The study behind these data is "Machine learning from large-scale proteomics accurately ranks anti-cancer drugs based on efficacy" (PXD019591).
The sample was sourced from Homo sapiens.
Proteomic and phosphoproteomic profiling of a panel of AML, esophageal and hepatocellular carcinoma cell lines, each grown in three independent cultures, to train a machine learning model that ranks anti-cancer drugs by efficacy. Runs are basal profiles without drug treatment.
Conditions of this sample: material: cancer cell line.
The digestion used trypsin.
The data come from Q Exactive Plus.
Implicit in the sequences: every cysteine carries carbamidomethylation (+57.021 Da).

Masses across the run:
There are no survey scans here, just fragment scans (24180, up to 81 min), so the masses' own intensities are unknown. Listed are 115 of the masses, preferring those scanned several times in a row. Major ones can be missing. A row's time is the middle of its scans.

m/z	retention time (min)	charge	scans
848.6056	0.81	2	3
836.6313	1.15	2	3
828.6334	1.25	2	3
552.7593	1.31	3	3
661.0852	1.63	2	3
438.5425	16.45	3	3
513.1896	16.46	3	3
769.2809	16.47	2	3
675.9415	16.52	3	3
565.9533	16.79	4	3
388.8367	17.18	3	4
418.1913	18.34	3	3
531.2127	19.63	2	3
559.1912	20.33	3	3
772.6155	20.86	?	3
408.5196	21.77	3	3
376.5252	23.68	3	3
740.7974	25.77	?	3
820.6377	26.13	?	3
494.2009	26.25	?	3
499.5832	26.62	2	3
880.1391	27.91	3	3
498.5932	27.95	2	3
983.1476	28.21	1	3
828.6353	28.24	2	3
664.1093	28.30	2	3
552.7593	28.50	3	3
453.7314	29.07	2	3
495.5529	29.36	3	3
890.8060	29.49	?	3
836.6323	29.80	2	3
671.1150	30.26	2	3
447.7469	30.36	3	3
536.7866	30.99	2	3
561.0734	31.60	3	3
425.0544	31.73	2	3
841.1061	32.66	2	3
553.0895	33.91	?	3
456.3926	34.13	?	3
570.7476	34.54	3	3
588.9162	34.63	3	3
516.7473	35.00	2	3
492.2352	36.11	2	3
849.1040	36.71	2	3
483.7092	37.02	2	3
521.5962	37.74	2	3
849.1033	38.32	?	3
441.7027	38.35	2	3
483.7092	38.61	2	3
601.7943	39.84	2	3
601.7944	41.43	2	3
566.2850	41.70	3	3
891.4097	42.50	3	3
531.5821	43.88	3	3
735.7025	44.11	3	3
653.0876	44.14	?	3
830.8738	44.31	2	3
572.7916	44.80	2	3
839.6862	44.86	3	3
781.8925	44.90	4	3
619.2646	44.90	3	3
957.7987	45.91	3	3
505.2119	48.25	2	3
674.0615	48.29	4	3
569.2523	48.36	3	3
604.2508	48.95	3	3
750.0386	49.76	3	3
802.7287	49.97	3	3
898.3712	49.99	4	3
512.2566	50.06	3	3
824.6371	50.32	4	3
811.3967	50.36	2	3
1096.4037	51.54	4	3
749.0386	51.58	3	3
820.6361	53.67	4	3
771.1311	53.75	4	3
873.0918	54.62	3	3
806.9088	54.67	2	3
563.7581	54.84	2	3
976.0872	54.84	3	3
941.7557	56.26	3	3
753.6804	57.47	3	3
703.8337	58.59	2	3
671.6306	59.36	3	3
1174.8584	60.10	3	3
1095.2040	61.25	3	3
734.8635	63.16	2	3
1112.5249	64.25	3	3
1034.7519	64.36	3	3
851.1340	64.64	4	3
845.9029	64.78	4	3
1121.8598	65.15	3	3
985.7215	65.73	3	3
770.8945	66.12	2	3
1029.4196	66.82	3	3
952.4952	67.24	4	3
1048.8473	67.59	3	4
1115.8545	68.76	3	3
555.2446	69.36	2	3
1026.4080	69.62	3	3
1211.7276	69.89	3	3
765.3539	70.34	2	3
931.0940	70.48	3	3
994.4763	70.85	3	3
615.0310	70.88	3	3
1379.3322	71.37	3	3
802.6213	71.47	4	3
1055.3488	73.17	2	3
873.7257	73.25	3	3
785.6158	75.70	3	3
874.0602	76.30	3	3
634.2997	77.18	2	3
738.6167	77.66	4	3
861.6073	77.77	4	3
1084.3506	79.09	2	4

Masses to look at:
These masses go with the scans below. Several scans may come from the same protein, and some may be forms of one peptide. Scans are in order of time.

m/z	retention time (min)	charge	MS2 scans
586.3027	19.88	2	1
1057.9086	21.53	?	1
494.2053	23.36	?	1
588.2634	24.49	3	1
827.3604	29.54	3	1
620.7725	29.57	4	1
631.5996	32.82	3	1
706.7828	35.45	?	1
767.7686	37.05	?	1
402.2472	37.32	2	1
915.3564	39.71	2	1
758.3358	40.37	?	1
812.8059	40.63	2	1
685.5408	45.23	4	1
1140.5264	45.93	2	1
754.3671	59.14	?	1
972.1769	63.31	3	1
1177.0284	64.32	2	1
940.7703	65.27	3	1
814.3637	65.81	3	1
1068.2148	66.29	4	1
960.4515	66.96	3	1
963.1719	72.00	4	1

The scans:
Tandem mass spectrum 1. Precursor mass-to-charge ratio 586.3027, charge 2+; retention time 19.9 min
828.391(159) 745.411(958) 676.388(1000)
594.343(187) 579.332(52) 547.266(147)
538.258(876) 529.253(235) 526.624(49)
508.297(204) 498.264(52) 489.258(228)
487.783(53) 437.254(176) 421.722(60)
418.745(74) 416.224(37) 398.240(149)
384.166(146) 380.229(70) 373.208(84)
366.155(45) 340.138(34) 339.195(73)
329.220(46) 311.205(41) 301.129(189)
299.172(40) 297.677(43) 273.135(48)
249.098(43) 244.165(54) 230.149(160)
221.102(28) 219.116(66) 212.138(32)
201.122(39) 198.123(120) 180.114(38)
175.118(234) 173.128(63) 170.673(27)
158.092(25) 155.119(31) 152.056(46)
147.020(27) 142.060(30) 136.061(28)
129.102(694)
Interpretation: VTKS(+79.97)PAPVHR, probability 0.99
Protein: Eukaryotic translation initiation factor 4E transporter (EIF4ENIF1, Q9NRA8)
Annotated peaks: y1-NH3 = 158.092 | a2 = 173.128 | y1 = 175.118 | b2 = 201.122 | int TK-H2O = 212.138 | int TK = 230.149 | b3-H2O = 311.205 | b3 = 329.220 | y7-H3PO4^2 = 373.208 | b4-H3PO4 = 398.240 | y8-H3PO4^2 = 437.254 | y9-H3PO4^2 = 487.783 | y4 = 508.297 | y5 = 579.332 | y6 = 676.388 | y7-H3PO4 = 745.411

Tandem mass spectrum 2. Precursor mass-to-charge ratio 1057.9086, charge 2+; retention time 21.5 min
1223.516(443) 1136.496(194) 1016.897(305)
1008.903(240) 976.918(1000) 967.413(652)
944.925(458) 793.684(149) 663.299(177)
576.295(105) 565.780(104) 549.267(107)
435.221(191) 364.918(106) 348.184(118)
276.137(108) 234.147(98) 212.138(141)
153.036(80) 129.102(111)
Interpretation: KM(+15.99)S(+79.97)GGSTM(+15.99)SSGGGNTNNSNSK, probability 0.45 / KM(+15.99)SGGS(+79.97)TM(+15.99)SSGGGNTNNSNSK, probability 0.30 / KM(+15.99)SGGSTM(+15.99)S(+79.97)SGGGNTNNSNSK, probability 0.05 / other, probability 0.20
Positional isomers that this scan does not fully resolve.
Protein: LIM domain-binding protein 1 (LDB1, Q86U70)
Annotated peaks for the first candidate: y1-H2O = 129.102 | b2-CH4SO = 212.138 | y2 = 234.147 | b2 = 276.137 | y3 = 348.184 | y4 = 435.221 | y5 = 549.267 | y6 = 663.299 | p-H3PO4^2 = 1008.903 | y12 = 1136.496 | y13 = 1223.516

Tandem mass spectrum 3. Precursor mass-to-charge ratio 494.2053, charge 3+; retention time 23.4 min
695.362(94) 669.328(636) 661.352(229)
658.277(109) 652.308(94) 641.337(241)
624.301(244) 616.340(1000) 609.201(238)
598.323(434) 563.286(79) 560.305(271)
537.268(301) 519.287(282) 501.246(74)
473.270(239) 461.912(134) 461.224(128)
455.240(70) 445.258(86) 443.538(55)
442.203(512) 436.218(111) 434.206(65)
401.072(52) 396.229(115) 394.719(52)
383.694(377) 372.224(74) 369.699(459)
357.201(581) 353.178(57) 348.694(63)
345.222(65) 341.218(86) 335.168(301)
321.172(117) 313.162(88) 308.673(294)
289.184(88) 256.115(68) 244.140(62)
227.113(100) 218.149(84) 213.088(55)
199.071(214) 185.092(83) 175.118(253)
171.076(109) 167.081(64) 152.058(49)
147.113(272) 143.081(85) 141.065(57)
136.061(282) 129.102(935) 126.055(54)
Interpretation: SRS(+79.97)ESETSTM(+15.99)AAK, probability 0.95
Protein: Protein ARK2N (ARK2N, Q96B23)
Annotated peaks: y1-H2O = 129.102 | y1 = 147.113 | y2 = 218.149 | b2-NH3 = 227.113 | b2 = 244.140 | y3 = 289.184 | b3-H3PO4 = 313.162 | y4-CH4SO = 372.224 | y4 = 436.218 | b4-H3PO4 = 442.203 | y5-CH4SO = 473.270 | y5 = 537.268 | y6-CH4SO = 560.305 | b5-H2O = 609.201 | y6 = 624.301 | b6-H3PO4 = 658.277 | y7-CH4SO = 661.352

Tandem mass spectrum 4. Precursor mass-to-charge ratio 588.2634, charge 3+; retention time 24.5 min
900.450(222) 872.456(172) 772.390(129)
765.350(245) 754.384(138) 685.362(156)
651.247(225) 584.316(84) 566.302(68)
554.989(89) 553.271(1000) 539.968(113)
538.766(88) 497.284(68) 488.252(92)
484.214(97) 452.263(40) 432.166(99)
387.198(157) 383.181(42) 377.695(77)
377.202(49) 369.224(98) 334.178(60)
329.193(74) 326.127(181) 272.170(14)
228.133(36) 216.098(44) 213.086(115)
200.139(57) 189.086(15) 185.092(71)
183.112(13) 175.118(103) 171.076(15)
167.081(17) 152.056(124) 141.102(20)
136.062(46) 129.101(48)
Interpretation: ATRPASTSQPDPS(+79.97)PDR, probability 0.99
Protein: B-cell lymphoma 3 protein (BCL3, P20749)
Annotated peaks: int ST-H2O = 171.076 | y1 = 175.118 | int PD-CO = 185.092 | int ST = 189.086 | int PD = 213.086 | int SQ = 216.098 | y5^2 = 326.127 | b3 = 329.193 | b7-H2O^2 = 334.178 | b8-H2O^2 = 377.695 | y7-H3PO4^2 = 383.181 | y3 = 387.198 | y7^2 = 432.166 | b5 = 497.284 | y5-H3PO4 = 553.271 | b6-H2O = 566.302 | b6 = 584.316 | y5 = 651.247 | b7 = 685.362 | b8-H2O = 754.384 | y7-H3PO4 = 765.350 | b8 = 772.390 | a9 = 872.456 | b9 = 900.450

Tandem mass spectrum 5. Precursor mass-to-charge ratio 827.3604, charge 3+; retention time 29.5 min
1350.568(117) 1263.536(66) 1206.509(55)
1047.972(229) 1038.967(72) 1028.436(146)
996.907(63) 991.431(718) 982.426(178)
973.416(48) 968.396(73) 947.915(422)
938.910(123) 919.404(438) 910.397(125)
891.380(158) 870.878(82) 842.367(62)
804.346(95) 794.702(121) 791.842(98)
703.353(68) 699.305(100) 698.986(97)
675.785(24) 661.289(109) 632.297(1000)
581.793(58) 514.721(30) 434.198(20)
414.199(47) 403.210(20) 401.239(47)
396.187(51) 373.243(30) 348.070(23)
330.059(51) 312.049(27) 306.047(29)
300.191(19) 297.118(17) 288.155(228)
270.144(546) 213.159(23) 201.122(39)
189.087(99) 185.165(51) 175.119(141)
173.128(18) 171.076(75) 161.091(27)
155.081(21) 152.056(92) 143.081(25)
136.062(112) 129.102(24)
Interpretation: STVISGPGTGKGS(+79.97)QDHSGDPTSGDR, probability 0.95
Protein: Hematopoietic SH2 domain-containing protein (HSH2D, Q96JZ2)
Annotated peaks: int GP = 155.081 | a2 = 161.091 | b2-H2O = 171.076 | int TV-CO = 173.128 | y1 = 175.119 | int VI-CO = 185.165 | b2 = 189.087 | int TV = 201.122 | int VI = 213.159 | b3-H2O = 270.144 | b3 = 288.155 | int VIS = 300.191 | a4 = 373.243 | b4 = 401.239 | y4 = 434.198 | y10^2 = 514.721 | y6 = 632.297 | y16-H3PO4^2 = 791.842 | p-H3PO4^3 = 794.702 | y8 = 804.346 | y17-H3PO4^2 = 842.367 | y18-H3PO4^2 = 870.878 | y9 = 891.380 | y19-H3PO4^2 = 919.404 | y20-H3PO4^2 = 947.915 | y19^2 = 968.396 | b20^2 = 973.416 | y21-H3PO4^2 = 991.431 | y20^2 = 996.907 | y10 = 1028.436 | y22-H3PO4^2 = 1047.972

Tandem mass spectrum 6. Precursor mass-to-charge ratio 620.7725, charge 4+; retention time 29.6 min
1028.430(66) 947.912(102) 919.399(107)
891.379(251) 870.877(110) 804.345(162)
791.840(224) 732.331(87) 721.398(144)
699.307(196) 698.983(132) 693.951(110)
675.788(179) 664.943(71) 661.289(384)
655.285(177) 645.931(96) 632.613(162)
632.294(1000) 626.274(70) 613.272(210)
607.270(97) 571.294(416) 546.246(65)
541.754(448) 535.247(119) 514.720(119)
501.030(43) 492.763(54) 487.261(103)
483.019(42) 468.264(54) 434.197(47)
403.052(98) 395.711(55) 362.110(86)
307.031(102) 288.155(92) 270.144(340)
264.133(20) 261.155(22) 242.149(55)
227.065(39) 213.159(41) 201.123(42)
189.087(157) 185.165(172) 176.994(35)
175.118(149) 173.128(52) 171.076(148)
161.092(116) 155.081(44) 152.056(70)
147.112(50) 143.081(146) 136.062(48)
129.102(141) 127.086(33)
The same neutral mass as scan 5, in a different charge state and at about the same time. Recurring here: that scan's b3, y1, y4, y6, y8, y9, y10 and y10^2.
Interpretation: STVISGPGTGKGS(+79.97)QDHSGDPTSGDR, probability 0.85 / STVISGPGT(+79.97)GKGSQDHSGDPTSGDR, probability 0.15
Positional isomers that this scan does not fully resolve.
Protein: Hematopoietic SH2 domain-containing protein (HSH2D, Q96JZ2)
Annotated peaks for the first candidate: int GP-CO = 127.086 | int GP = 155.081 | a2 = 161.092 | b2-H2O = 171.076 | int TV-CO = 173.128 | y1 = 175.118 | int VI-CO = 185.165 | b2 = 189.087 | int TV = 201.123 | int VI = 213.159 | b3-H2O = 270.144 | b3 = 288.155 | y4 = 434.197 | y10^2 = 514.720 | y5 = 535.247 | y6 = 632.294 | y19^3 = 645.931 | y20^3 = 664.943 | y21^3 = 693.951 | y16-H3PO4^2 = 791.840 | y8 = 804.345 | y18-H3PO4^2 = 870.877 | y9 = 891.379 | y19-H3PO4^2 = 919.399 | y20-H3PO4^2 = 947.912 | y10 = 1028.430

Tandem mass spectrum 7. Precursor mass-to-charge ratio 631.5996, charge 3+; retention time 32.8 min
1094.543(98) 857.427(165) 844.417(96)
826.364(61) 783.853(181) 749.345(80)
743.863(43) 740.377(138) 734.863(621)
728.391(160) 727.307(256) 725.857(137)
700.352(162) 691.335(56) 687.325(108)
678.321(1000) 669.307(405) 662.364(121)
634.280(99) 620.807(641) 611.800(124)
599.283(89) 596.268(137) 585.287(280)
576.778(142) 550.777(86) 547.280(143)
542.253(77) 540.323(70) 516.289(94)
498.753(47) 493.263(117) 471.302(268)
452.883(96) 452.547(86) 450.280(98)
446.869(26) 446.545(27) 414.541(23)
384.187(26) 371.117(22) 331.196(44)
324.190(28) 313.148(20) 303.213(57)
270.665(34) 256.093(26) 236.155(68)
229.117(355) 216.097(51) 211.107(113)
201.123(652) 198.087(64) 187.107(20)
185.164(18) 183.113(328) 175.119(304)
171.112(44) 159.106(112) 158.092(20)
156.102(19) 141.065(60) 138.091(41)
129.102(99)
Interpretation: not identified

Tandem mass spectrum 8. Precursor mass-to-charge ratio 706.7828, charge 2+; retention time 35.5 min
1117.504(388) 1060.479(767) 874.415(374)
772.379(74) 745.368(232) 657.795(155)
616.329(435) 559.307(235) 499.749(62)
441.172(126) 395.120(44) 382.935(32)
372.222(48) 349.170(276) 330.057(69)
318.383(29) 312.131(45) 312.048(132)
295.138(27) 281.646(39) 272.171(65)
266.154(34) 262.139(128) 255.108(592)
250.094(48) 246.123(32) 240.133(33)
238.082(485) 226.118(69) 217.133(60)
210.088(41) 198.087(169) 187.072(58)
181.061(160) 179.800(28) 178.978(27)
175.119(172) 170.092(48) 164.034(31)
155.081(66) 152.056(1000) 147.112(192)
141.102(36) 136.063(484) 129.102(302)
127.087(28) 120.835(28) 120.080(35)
Interpretation: S(+79.97)QGGEEEGPLSDK, probability 0.99
Protein: Repressor of RNA polymerase III transcription MAF1 homolog (MAF1, Q9H063)
Annotated peaks: int GP-CO = 127.087 | y1-H2O = 129.102 | y1 = 147.112 | int GP = 155.081 | int GE = 187.072 | b2-H3PO4 = 198.087 | b3-H3PO4 = 255.108 | y2 = 262.139 | b4-H3PO4 = 312.131 | y3 = 349.170 | b5-H3PO4 = 441.172 | y5 = 559.307 | y6 = 616.329 | p-H3PO4^2 = 657.795 | y7 = 745.368 | y8 = 874.415 | y10 = 1060.479 | y11 = 1117.504

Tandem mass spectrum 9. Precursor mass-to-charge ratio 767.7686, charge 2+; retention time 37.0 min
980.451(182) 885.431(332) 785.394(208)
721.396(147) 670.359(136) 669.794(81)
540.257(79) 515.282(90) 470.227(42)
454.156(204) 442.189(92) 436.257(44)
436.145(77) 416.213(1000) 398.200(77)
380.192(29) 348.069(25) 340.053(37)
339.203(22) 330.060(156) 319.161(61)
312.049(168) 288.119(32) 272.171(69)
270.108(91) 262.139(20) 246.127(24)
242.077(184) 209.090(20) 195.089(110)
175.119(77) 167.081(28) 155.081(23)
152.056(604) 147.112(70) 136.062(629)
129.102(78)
Interpretation: S(+79.97)GDET(+79.97)PGSEVPGDK, probability 0.99
Protein: Heterogeneous nuclear ribonucleoprotein U-like protein 2 (HNRNPUL2, Q1KMD3)
Annotated peaks: y1-H2O = 129.102 | y1 = 147.112 | b3-H3PO4 = 242.077 | y2 = 262.139 | int PGD = 270.108 | y3 = 319.161 | b3 = 340.053 | y4-H2O = 398.200 | y4 = 416.213 | int PGSEV = 470.227 | y5 = 515.282 | y9 = 885.431

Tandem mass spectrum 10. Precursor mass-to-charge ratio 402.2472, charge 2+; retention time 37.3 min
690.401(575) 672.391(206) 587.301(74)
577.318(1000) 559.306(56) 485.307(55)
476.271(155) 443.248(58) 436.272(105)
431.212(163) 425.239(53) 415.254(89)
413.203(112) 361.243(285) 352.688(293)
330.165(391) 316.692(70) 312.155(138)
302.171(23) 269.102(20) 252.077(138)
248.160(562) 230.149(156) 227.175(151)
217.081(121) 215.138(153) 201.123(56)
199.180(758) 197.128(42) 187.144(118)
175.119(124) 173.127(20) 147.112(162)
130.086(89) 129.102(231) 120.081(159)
Interpretation: ILTDITK, probability 0.99
Protein: Elongation factor 2 (EEF2, P13639)
Annotated peaks: y1-H2O = 129.102 | y1-NH3 = 130.086 | y1 = 147.112 | int LT-CO = 187.144 | int LT-H2O = 197.128 | a2 = 199.180 | int LT = 215.138 | int TD = 217.081 | b2 = 227.175 | y2-H2O = 230.149 | y2 = 248.160 | int LTD-H2O = 312.155 | int LTD = 330.165 | y3 = 361.243 | a4 = 415.254 | b4-H2O = 425.239 | int TDIT = 431.212 | b4 = 443.248 | y4 = 476.271 | y5-H2O = 559.306 | y5 = 577.318 | y6-H2O = 672.391 | y6 = 690.401

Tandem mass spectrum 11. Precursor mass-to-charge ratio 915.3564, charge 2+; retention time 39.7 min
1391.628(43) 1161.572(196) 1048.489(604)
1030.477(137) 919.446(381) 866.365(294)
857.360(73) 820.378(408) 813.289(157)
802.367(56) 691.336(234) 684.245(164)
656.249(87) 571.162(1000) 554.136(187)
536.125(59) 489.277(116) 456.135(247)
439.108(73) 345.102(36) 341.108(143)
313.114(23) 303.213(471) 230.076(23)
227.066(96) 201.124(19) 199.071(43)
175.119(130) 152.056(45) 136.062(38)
Interpretation: (+42.01)-S(+79.97)DNDDIEVESDADKR, probability 0.99
Protein: Isoform 2 of Protein max (MAX, P61244-2)
Annotated peaks: y1 = 175.119 | b2-H3PO4 = 227.066 | int DN = 230.076 | y2 = 303.213 | b3-H3PO4 = 341.108 | int DND = 345.102 | b4-H3PO4 = 456.135 | y4 = 489.277 | b5-H3PO4 = 571.162 | b6-H3PO4 = 684.245 | y6 = 691.336 | y7-H2O = 802.367 | b7-H3PO4 = 813.289 | y7 = 820.378 | p-H3PO4^2 = 866.365 | y8 = 919.446 | y9-H2O = 1030.477 | y9 = 1048.489 | y10 = 1161.572 | y12 = 1391.628

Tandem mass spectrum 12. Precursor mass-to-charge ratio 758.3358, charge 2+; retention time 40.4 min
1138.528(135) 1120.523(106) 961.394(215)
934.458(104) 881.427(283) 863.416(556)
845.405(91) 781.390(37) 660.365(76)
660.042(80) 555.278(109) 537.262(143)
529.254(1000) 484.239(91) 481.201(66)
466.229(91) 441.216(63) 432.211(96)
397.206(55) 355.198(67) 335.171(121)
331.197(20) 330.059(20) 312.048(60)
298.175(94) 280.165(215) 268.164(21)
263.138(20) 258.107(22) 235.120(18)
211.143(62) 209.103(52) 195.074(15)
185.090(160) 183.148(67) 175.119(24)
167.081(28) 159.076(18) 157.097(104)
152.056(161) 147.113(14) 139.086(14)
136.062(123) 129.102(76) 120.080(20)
Interpretation: SPLGEAPPGT(+79.97)PPCR, probability 0.99
Protein: Zinc finger protein 428 (ZNF428, Q96B54)
Annotated peaks: a2 = 157.097 | b2-H2O = 167.081 | y1 = 175.119 | int PL-CO = 183.148 | b2 = 185.090 | int PL = 211.143 | int GEA = 258.107 | int PLG = 268.164 | b3-H2O = 280.165 | b3 = 298.175 | b4 = 355.198 | int PLGE = 397.206 | b5-H2O = 466.229 | y8^2 = 481.201 | b5 = 484.239 | y4 = 529.254 | b6-H2O = 537.262 | b6 = 555.278 | y8-H3PO4 = 863.416 | y9-H3PO4 = 934.458 | y8 = 961.394 | y11-H3PO4 = 1120.523

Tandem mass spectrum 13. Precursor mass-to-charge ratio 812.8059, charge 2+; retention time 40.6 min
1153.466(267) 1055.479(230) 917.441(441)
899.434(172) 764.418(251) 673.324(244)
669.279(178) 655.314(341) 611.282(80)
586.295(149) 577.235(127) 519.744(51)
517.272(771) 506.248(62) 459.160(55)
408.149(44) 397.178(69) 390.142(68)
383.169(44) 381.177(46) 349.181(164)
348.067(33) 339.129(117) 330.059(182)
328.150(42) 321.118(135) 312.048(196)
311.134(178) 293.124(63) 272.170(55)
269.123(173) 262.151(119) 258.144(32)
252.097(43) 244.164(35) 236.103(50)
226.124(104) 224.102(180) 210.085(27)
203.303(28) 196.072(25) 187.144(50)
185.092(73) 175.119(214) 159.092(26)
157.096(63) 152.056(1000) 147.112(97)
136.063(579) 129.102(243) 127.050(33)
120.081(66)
Interpretation: NGPSSS(+79.97)PFSS(+79.97)PASSR, probability 0.55 / NGPSS(+79.97)SPFSS(+79.97)PASSR, probability 0.20 / NGPS(+79.97)SSPFSS(+79.97)PASSR, probability 0.15
Positional isomers that this scan does not fully resolve.
Protein: Nuclear envelope pore membrane protein POM 121C (POM121C, A8CG34) (or a close relative)
Annotated peaks for the first candidate: Imm-F = 120.081 | y1 = 175.119 | b3-NH3 = 252.097 | y2 = 262.151 | b3 = 269.123 | b4-NH3 = 339.129 | y3 = 349.181 | y5 = 517.272 | y6-H3PO4 = 586.295 | y7-H3PO4 = 673.324 | y9-H3PO4 = 917.441

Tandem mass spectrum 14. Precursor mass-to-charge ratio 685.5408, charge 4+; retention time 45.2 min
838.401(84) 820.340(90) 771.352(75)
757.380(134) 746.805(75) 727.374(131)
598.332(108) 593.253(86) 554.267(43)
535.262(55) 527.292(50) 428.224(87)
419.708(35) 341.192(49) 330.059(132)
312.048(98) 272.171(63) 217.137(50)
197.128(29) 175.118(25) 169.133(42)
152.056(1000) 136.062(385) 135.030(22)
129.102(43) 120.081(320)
Interpretation: RVNSN(+0.98)GKESPGS(+79.97)S(+79.97)EFFQEAVSHGK, probability 0.80 / RVN(+0.98)SNGKESPGS(+79.97)S(+79.97)EFFQEAVSHGK, probability 0.10
Protein: Mesoderm induction early response protein 1 (MIER1, Q8N108)
Annotated peaks for the first candidate: b2-NH3^2 = 120.081 | y1-H2O = 129.102 | y3 = 341.192 | y8-NH3^2 = 419.708 | y4 = 428.224 | y5 = 527.292 | b5-H2O = 554.267 | y6 = 598.332 | y7 = 727.374 | b14-H3PO4^2 = 746.805 | b15-H3PO4^2 = 820.340 | y8-NH3 = 838.401

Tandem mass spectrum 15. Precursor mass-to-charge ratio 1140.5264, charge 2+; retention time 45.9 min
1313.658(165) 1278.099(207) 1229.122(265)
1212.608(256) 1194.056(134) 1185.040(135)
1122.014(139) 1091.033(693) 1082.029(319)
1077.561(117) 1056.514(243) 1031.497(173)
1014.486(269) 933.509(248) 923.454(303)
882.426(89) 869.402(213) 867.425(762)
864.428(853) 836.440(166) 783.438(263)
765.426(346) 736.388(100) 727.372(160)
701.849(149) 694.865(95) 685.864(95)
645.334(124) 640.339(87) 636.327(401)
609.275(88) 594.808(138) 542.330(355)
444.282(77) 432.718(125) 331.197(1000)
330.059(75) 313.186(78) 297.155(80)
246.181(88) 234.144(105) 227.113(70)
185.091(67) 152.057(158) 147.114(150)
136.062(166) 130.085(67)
Interpretation: S(+79.97)PSTTYLHTPTPSEDAAIPSK, probability 0.80 / other, probability 0.20
Protein: Chromatin assembly factor 1 subunit A (CHAF1A, Q13111), if the peptide is right
Annotated peaks: y1-NH3 = 130.085 | y1 = 147.114 | y2 = 234.144 | y3-H2O = 313.186 | y3 = 331.197 | y4 = 444.282 | y12 = 1212.608 | y13 = 1313.658

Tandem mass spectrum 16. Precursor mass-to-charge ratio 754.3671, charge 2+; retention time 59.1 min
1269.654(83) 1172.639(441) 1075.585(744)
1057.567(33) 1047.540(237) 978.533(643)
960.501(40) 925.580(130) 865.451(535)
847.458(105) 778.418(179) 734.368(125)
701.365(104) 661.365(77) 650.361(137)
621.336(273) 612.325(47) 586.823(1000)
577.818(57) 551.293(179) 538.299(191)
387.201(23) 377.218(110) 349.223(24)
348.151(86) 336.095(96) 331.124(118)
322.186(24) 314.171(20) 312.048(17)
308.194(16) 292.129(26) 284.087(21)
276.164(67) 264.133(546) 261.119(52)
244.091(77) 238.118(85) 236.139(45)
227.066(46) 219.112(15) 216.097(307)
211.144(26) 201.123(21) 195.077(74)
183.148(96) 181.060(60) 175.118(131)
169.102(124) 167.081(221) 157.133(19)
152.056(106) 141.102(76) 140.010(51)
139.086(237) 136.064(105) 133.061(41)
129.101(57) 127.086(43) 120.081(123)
Interpretation: APS(+79.97)PPLSQVFQTR, probability 0.99
Protein: Eukaryotic translation initiation factor 4E transporter (EIF4ENIF1, Q9NRA8)
Annotated peaks: Imm-F = 120.081 | a2 = 141.102 | y1 = 175.118 | int PL-CO = 183.148 | int LS = 201.123 | int PL = 211.144 | int SQ = 216.097 | b3-H3PO4 = 238.118 | y2 = 276.164 | int PPL = 308.194 | b3 = 336.095 | y3-NH3 = 387.201 | y9^2 = 538.299 | y4 = 551.293 | y10-H2O^2 = 577.818 | y10^2 = 586.823 | y11-H3PO4^2 = 621.336 | y5 = 650.361 | y6 = 778.418 | y7 = 865.451 | y8 = 978.533 | y9-H2O = 1057.567 | y9 = 1075.585 | y10 = 1172.639

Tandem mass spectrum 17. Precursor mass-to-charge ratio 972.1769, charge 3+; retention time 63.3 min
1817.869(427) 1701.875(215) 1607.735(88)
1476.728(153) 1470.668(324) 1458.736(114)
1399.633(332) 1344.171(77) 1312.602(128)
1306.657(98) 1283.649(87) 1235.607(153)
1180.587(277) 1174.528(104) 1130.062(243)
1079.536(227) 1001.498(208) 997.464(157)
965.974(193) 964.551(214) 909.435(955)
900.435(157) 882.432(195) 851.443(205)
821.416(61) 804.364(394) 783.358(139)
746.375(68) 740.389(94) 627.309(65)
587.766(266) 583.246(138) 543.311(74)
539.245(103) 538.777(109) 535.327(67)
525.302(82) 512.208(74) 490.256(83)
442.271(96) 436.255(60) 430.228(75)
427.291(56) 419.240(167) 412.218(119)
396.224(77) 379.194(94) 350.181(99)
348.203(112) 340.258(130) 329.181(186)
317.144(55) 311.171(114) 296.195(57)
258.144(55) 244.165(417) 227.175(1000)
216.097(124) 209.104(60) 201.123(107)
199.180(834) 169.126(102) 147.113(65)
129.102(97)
Interpretation: ILLSQTTGVAIPLHASSLDDVSLAST(+79.97)PK, probability 0.70 / ILLSQTTGVAIPLHASSLDDVSLAS(+79.97)TPK, probability 0.25
Positional isomers that this scan does not fully resolve.
Protein: Nucleoprotein TPR (TPR, P12270)
Annotated peaks for the first candidate: y1-H2O = 129.102 | y1 = 147.113 | a2 = 199.180 | int LS = 201.123 | int HA = 209.104 | int SQ = 216.097 | b2 = 227.175 | y2 = 244.165 | int TGV = 258.144 | int LSQ-H2O = 311.171 | int SQT = 317.144 | int LSQ = 329.181 | b3 = 340.258 | int PLH = 348.203 | int PLHA = 419.240 | b4 = 427.291 | int LSQT = 430.228 | y4 = 512.208 | y5 = 583.246 | y7 = 783.358 | y15^2 = 804.364 | y8 = 882.432 | y17-H2O^2 = 900.435 | y17^2 = 909.435 | y18^2 = 965.974 | y9 = 997.464 | y19^2 = 1001.498 | y21^2 = 1079.536 | y22^2 = 1130.062 | y23^2 = 1180.587 | y24-H2O^2 = 1235.607 | y12 = 1312.602 | y13 = 1399.633 | y14 = 1470.668 | y15 = 1607.735 | y17 = 1817.869

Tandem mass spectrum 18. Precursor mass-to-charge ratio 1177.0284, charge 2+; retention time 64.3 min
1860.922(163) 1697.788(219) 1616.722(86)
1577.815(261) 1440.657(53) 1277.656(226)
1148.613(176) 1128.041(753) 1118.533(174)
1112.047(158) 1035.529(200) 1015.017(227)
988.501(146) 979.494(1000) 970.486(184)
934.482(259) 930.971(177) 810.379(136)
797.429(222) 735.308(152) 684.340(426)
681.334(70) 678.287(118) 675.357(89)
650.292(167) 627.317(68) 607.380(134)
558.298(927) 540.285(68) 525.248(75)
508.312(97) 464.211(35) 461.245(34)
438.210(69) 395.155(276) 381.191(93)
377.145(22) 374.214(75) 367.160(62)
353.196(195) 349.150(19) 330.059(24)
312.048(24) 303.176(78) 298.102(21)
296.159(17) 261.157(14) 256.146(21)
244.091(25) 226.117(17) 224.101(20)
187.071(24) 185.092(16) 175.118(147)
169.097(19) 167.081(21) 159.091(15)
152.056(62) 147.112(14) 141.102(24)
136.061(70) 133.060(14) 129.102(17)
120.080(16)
Interpretation: (-17.03)-QDAPPWGSGVELTHLGS(+79.97)PSAQR, probability 0.99
Protein: PH and SEC7 domain-containing protein 4 (PSD4, Q8NDX1)
Annotated peaks: int AP-CO = 141.102 | Imm-W = 159.091 | int PS-H2O = 167.081 | int AP = 169.097 | y1 = 175.118 | int PS = 185.092 | int DA = 187.071 | b3 = 298.102 | y2 = 303.176 | a4 = 367.160 | y3 = 374.214 | b4-H2O = 377.145 | int PPW = 381.191 | b4 = 395.155 | int PPWG = 438.210 | y4 = 461.245 | int PPWGS = 525.248 | y5-H2O = 540.285 | y5 = 558.298 | y6-H3PO4 = 627.317 | a6 = 650.292 | b6 = 678.287 | y7-H3PO4 = 684.340 | b7 = 735.308 | y8-H3PO4 = 797.429 | y18-H3PO4^2 = 930.971 | y9-H3PO4 = 934.482 | y19-H3PO4^2 = 979.494 | y20-H3PO4^2 = 1015.017 | y10-H3PO4 = 1035.529 | p-H3PO4^2 = 1128.041 | y11-H3PO4 = 1148.613 | y12-H3PO4 = 1277.656 | b14-H2O = 1440.657 | b17-H3PO4 = 1697.788 | y18-H3PO4 = 1860.922

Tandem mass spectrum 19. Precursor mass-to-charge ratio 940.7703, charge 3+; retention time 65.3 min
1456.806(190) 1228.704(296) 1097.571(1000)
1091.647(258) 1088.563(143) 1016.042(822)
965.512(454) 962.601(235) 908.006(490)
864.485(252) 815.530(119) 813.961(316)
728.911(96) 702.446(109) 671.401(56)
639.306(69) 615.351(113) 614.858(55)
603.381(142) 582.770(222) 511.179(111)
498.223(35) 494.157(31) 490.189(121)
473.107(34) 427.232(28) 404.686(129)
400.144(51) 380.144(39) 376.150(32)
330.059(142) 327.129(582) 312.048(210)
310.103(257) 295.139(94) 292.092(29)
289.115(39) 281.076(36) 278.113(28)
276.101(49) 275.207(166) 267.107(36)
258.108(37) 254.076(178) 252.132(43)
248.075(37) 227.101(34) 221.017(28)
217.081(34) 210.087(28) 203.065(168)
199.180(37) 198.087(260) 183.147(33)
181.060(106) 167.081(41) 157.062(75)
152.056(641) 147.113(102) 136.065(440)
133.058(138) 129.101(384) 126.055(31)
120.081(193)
Interpretation: DSS(+79.97)QEYTDSTGIDLHEFLVNTLKK, probability 0.90 / DS(+79.97)SQEYTDSTGIDLHEFLVNTLKK, probability 0.05
Positional isomers that this scan does not fully resolve.
Protein: R3H domain-containing protein 2 (R3HDM2, Q9Y2K5)
Annotated peaks for the first candidate: Imm-F = 120.081 | y1-H2O = 129.101 | y1 = 147.113 | b2 = 203.065 | int TD = 217.081 | int QE = 258.108 | int HE = 267.107 | y2 = 275.207 | int YTD = 380.144 | b4-H3PO4 = 400.144 | y5 = 603.381 | y10^2 = 614.858 | y11^2 = 671.401 | y6 = 702.446 | y12^2 = 728.911 | y14^2 = 813.961 | y7 = 815.530 | y15^2 = 864.485 | y16^2 = 908.006 | y8 = 962.601 | y17^2 = 965.512 | y18^2 = 1016.042 | y19-H2O^2 = 1088.563 | y9 = 1091.647 | y19^2 = 1097.571 | y10 = 1228.704 | y12 = 1456.806

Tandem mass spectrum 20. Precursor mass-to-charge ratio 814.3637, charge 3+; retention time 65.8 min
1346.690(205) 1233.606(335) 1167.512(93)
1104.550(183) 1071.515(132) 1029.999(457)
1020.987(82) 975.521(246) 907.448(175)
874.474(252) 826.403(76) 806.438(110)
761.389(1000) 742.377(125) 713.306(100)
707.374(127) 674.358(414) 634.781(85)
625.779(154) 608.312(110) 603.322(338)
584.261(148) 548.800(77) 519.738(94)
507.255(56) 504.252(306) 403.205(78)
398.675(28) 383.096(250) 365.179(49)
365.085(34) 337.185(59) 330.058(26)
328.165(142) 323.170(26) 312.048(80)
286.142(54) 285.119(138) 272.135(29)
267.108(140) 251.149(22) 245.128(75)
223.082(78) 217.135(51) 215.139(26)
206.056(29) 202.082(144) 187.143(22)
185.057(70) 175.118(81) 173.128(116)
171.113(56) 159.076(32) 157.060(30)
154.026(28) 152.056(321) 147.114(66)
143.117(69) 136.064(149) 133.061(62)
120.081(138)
Interpretation: NST(+79.97)PFMAEHLEETLSAVTNNR, probability 0.99
Protein: Eukaryotic translation initiation factor 4E transporter (EIF4ENIF1, Q9NRA8)
Annotated peaks: Imm-F = 120.081 | int AV-CO = 143.117 | int SA = 159.076 | int AV = 171.113 | y1 = 175.118 | b2-NH3 = 185.057 | int TL-CO = 187.143 | b2 = 202.082 | int TL = 215.139 | int PF-CO = 217.135 | int PF = 245.128 | int HL = 251.149 | int EH = 267.108 | y2-NH3 = 272.135 | b3-H3PO4 = 285.119 | b3-H2O = 365.085 | b3 = 383.096 | y3 = 403.205 | y4 = 504.252 | y5 = 603.322 | y6 = 674.358 | int PFMAEH = 713.306 | y13^2 = 742.377 | y7 = 761.389 | y8 = 874.474 | y9 = 975.521 | y18-H2O^2 = 1020.987 | y18^2 = 1029.999 | y19-H3PO4^2 = 1071.515 | y11 = 1233.606 | y12 = 1346.690

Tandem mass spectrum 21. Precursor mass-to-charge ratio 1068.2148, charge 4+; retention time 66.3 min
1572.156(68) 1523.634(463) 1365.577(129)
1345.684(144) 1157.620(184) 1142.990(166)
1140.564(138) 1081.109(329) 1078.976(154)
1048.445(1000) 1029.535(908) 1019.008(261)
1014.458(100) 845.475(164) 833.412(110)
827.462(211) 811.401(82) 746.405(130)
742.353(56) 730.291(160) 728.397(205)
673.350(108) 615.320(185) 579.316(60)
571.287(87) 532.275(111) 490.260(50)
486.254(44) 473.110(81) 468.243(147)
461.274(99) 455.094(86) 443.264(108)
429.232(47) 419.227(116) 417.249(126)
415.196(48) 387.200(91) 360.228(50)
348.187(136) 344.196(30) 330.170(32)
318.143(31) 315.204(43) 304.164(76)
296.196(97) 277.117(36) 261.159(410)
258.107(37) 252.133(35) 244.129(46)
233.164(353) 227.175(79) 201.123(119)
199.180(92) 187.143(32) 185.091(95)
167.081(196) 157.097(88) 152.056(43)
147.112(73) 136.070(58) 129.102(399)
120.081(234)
Interpretation: FIVTLDGVPSPPGYMS(+79.97)DQEEDMCFEGMKPVNQTAASNK, probability 0.65 / FIVTLDGVPS(+79.97)PPGYMSDQEEDMCFEGMKPVNQTAASNK, probability 0.20 / other, probability 0.15
Positional isomers that this scan does not fully resolve.
Protein: Zinc finger CCCH domain-containing protein 14 (ZC3H14, Q6PJT7)
Annotated peaks for the first candidate: Imm-F = 120.081 | y1-H2O = 129.102 | y1 = 147.112 | int GV = 157.097 | int PS-H2O = 167.081 | int PS = 185.091 | int VT = 201.123 | a2 = 233.164 | y2-NH3 = 244.129 | int PPG = 252.133 | int QE = 258.107 | b2 = 261.159 | int FE = 277.117 | int PGY = 318.143 | y3 = 348.187 | b3 = 360.228 | int PPGY = 415.196 | y4 = 419.227 | int VTLD = 429.232 | b4-H2O = 443.264 | b4 = 461.274 | y5 = 490.260 | y11^2 = 579.316 | y13^2 = 673.350 | b7-H2O = 728.397 | b7 = 746.405 | y15^2 = 811.401 | b8-H2O = 827.462 | y8 = 833.412 | b8 = 845.475 | y18^2 = 1014.458 | y10 = 1029.535 | y19^2 = 1078.976 | y28^3 = 1081.109 | y11 = 1157.620 | y13 = 1345.684 | y27-H3PO4^2 = 1523.634

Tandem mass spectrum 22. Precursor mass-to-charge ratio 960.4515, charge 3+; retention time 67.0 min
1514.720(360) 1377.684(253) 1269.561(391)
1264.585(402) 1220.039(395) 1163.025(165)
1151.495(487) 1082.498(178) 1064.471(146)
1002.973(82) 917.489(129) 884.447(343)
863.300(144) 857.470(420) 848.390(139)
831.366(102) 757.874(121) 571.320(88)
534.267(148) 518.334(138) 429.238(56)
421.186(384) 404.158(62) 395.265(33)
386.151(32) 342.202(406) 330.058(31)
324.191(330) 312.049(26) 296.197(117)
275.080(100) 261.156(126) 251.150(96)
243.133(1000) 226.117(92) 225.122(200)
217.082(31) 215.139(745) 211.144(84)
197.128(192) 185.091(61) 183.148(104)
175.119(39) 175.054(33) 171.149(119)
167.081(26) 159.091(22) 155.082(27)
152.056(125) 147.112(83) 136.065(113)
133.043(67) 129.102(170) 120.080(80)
Interpretation: ELVVNCCTEFIHLISSEANEICNK, probability 0.99
Protein: Protein Dr1 (DR1, Q01658)
Annotated peaks: Imm-F = 120.080 | y1-H2O = 129.102 | Imm-C(cam) = 133.043 | y1 = 147.112 | a2 = 215.139 | int SE = 217.082 | b2-H2O = 225.122 | b2 = 243.133 | int IH = 251.150 | y2 = 261.156 | int NC = 275.080 | b3-H2O = 324.191 | b3 = 342.202 | y3-NH3 = 404.158 | y3 = 421.186 | y4 = 534.267 | y13^2 = 757.874 | y7-NH3 = 831.366 | y7 = 848.390 | y17^2 = 1002.973 | y9 = 1064.471 | y10 = 1151.495 | y19^2 = 1163.025 | y20^2 = 1220.039 | y11 = 1264.585 | y21^2 = 1269.561 | y12 = 1377.684 | y13 = 1514.720

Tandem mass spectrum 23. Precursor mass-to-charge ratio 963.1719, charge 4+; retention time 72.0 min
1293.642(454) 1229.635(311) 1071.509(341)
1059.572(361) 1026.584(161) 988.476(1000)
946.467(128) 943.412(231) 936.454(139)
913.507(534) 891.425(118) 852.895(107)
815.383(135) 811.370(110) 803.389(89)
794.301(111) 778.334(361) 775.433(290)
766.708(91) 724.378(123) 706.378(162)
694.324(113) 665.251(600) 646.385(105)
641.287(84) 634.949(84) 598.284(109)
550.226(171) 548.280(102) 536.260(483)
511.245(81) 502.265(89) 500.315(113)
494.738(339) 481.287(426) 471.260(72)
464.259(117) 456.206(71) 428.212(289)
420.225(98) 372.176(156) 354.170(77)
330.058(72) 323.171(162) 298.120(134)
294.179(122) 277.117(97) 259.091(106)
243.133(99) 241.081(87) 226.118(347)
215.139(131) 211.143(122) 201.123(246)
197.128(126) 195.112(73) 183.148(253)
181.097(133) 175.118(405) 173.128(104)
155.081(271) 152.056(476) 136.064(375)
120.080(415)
Interpretation: QRLT(+79.97)PRPS(+79.97)PS(+79.97)PMIESTPMSIAGDATPLLDEMDR, probability 0.20 / QRLT(+79.97)PRPS(+79.97)PSPMIESTPMSIAGDAT(+79.97)PLLDEMDR, probability 0.15 / QRLT(+79.97)PRPSPS(+79.97)PMIESTPMSIAGDAT(+79.97)PLLDEMDR, probability 0.10 / QRLT(+79.97)PRPS(+79.97)PSPMIEST(+79.97)PMSIAGDATPLLDEMDR, probability 0.10 / other, probability 0.45
Positional isomers that this scan does not fully resolve.
Protein: Transcription elongation factor SPT6 (SUPT6H, Q7KZ85), if the peptide is right
Annotated peaks for the first candidate: y1 = 175.118 | b4-H3PO4 = 481.287 | y8^2 = 494.738 | y9-H2O^2 = 536.260 | b9-H3PO4^2 = 548.280 | y4 = 550.226 | y5 = 665.251 | y6 = 778.334 | b6-NH3 = 815.383 | y7 = 891.425 | y8 = 988.476 | y9-H2O = 1071.509

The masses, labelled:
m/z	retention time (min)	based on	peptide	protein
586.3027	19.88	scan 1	VTKS(+79.97)PAPVHR	EIF4ENIF1
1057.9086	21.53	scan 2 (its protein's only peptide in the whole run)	KM(+15.99)S(+79.97)GGSTM(+15.99)SSGGGNTNNSNSK (site uncertain)	LDB1 (rests on one peptide)
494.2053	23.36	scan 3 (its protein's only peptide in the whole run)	SRS(+79.97)ESETSTM(+15.99)AAK	ARK2N (rests on one peptide)
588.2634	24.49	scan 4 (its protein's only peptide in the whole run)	ATRPASTSQPDPS(+79.97)PDR	BCL3 (rests on one peptide)
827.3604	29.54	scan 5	STVISGPGTGKGS(+79.97)QDHSGDPTSGDR	HSH2D
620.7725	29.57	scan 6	STVISGPGTGKGS(+79.97)QDHSGDPTSGDR (site uncertain)	HSH2D
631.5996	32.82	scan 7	unlabelled	-
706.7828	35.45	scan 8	S(+79.97)QGGEEEGPLSDK	MAF1
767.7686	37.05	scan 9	S(+79.97)GDET(+79.97)PGSEVPGDK	HNRNPUL2
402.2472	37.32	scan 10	ILTDITK	EEF2
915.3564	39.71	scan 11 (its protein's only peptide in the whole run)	(+42.01)-S(+79.97)DNDDIEVESDADKR	MAX (rests on one peptide)
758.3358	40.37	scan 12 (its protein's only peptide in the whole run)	SPLGEAPPGT(+79.97)PPCR	ZNF428 (rests on one peptide)
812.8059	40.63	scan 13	NGPSSS(+79.97)PFSS(+79.97)PASSR (site uncertain)	POM121C (or a close relative)
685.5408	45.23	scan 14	RVNSN(+0.98)GKESPGS(+79.97)S(+79.97)EFFQEAVSHGK (uncertain)	MIER1
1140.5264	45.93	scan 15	S(+79.97)PSTTYLHTPTPSEDAAIPSK (uncertain)	CHAF1A, if the peptide is right
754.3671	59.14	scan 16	APS(+79.97)PPLSQVFQTR	EIF4ENIF1
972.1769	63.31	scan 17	ILLSQTTGVAIPLHASSLDDVSLAST(+79.97)PK (site uncertain)	TPR
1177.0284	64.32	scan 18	(-17.03)-QDAPPWGSGVELTHLGS(+79.97)PSAQR	PSD4
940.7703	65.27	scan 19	DSS(+79.97)QEYTDSTGIDLHEFLVNTLKK (site uncertain)	R3HDM2
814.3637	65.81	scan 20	NST(+79.97)PFMAEHLEETLSAVTNNR	EIF4ENIF1
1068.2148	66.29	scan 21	FIVTLDGVPSPPGYMS(+79.97)DQEEDMCFEGMKPVNQTAASNK (site uncertain)	ZC3H14
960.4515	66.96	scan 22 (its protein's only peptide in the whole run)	ELVVNCCTEFIHLISSEANEICNK	DR1 (rests on one peptide)
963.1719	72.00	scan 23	QRLT(+79.97)PRPS(+79.97)PS(+79.97)PMIESTPMSIAGDATPLLDEMDR (only a guess)	SUPT6H, if the peptide is right

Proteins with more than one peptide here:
- Scans 1, 16 and 20: 3 peptides of Eukaryotic translation initiation factor 4E transporter (EIF4ENIF1, Q9NRA8). These scans cover residues 453-473, 562-574 and 667-676 of its 985 residues.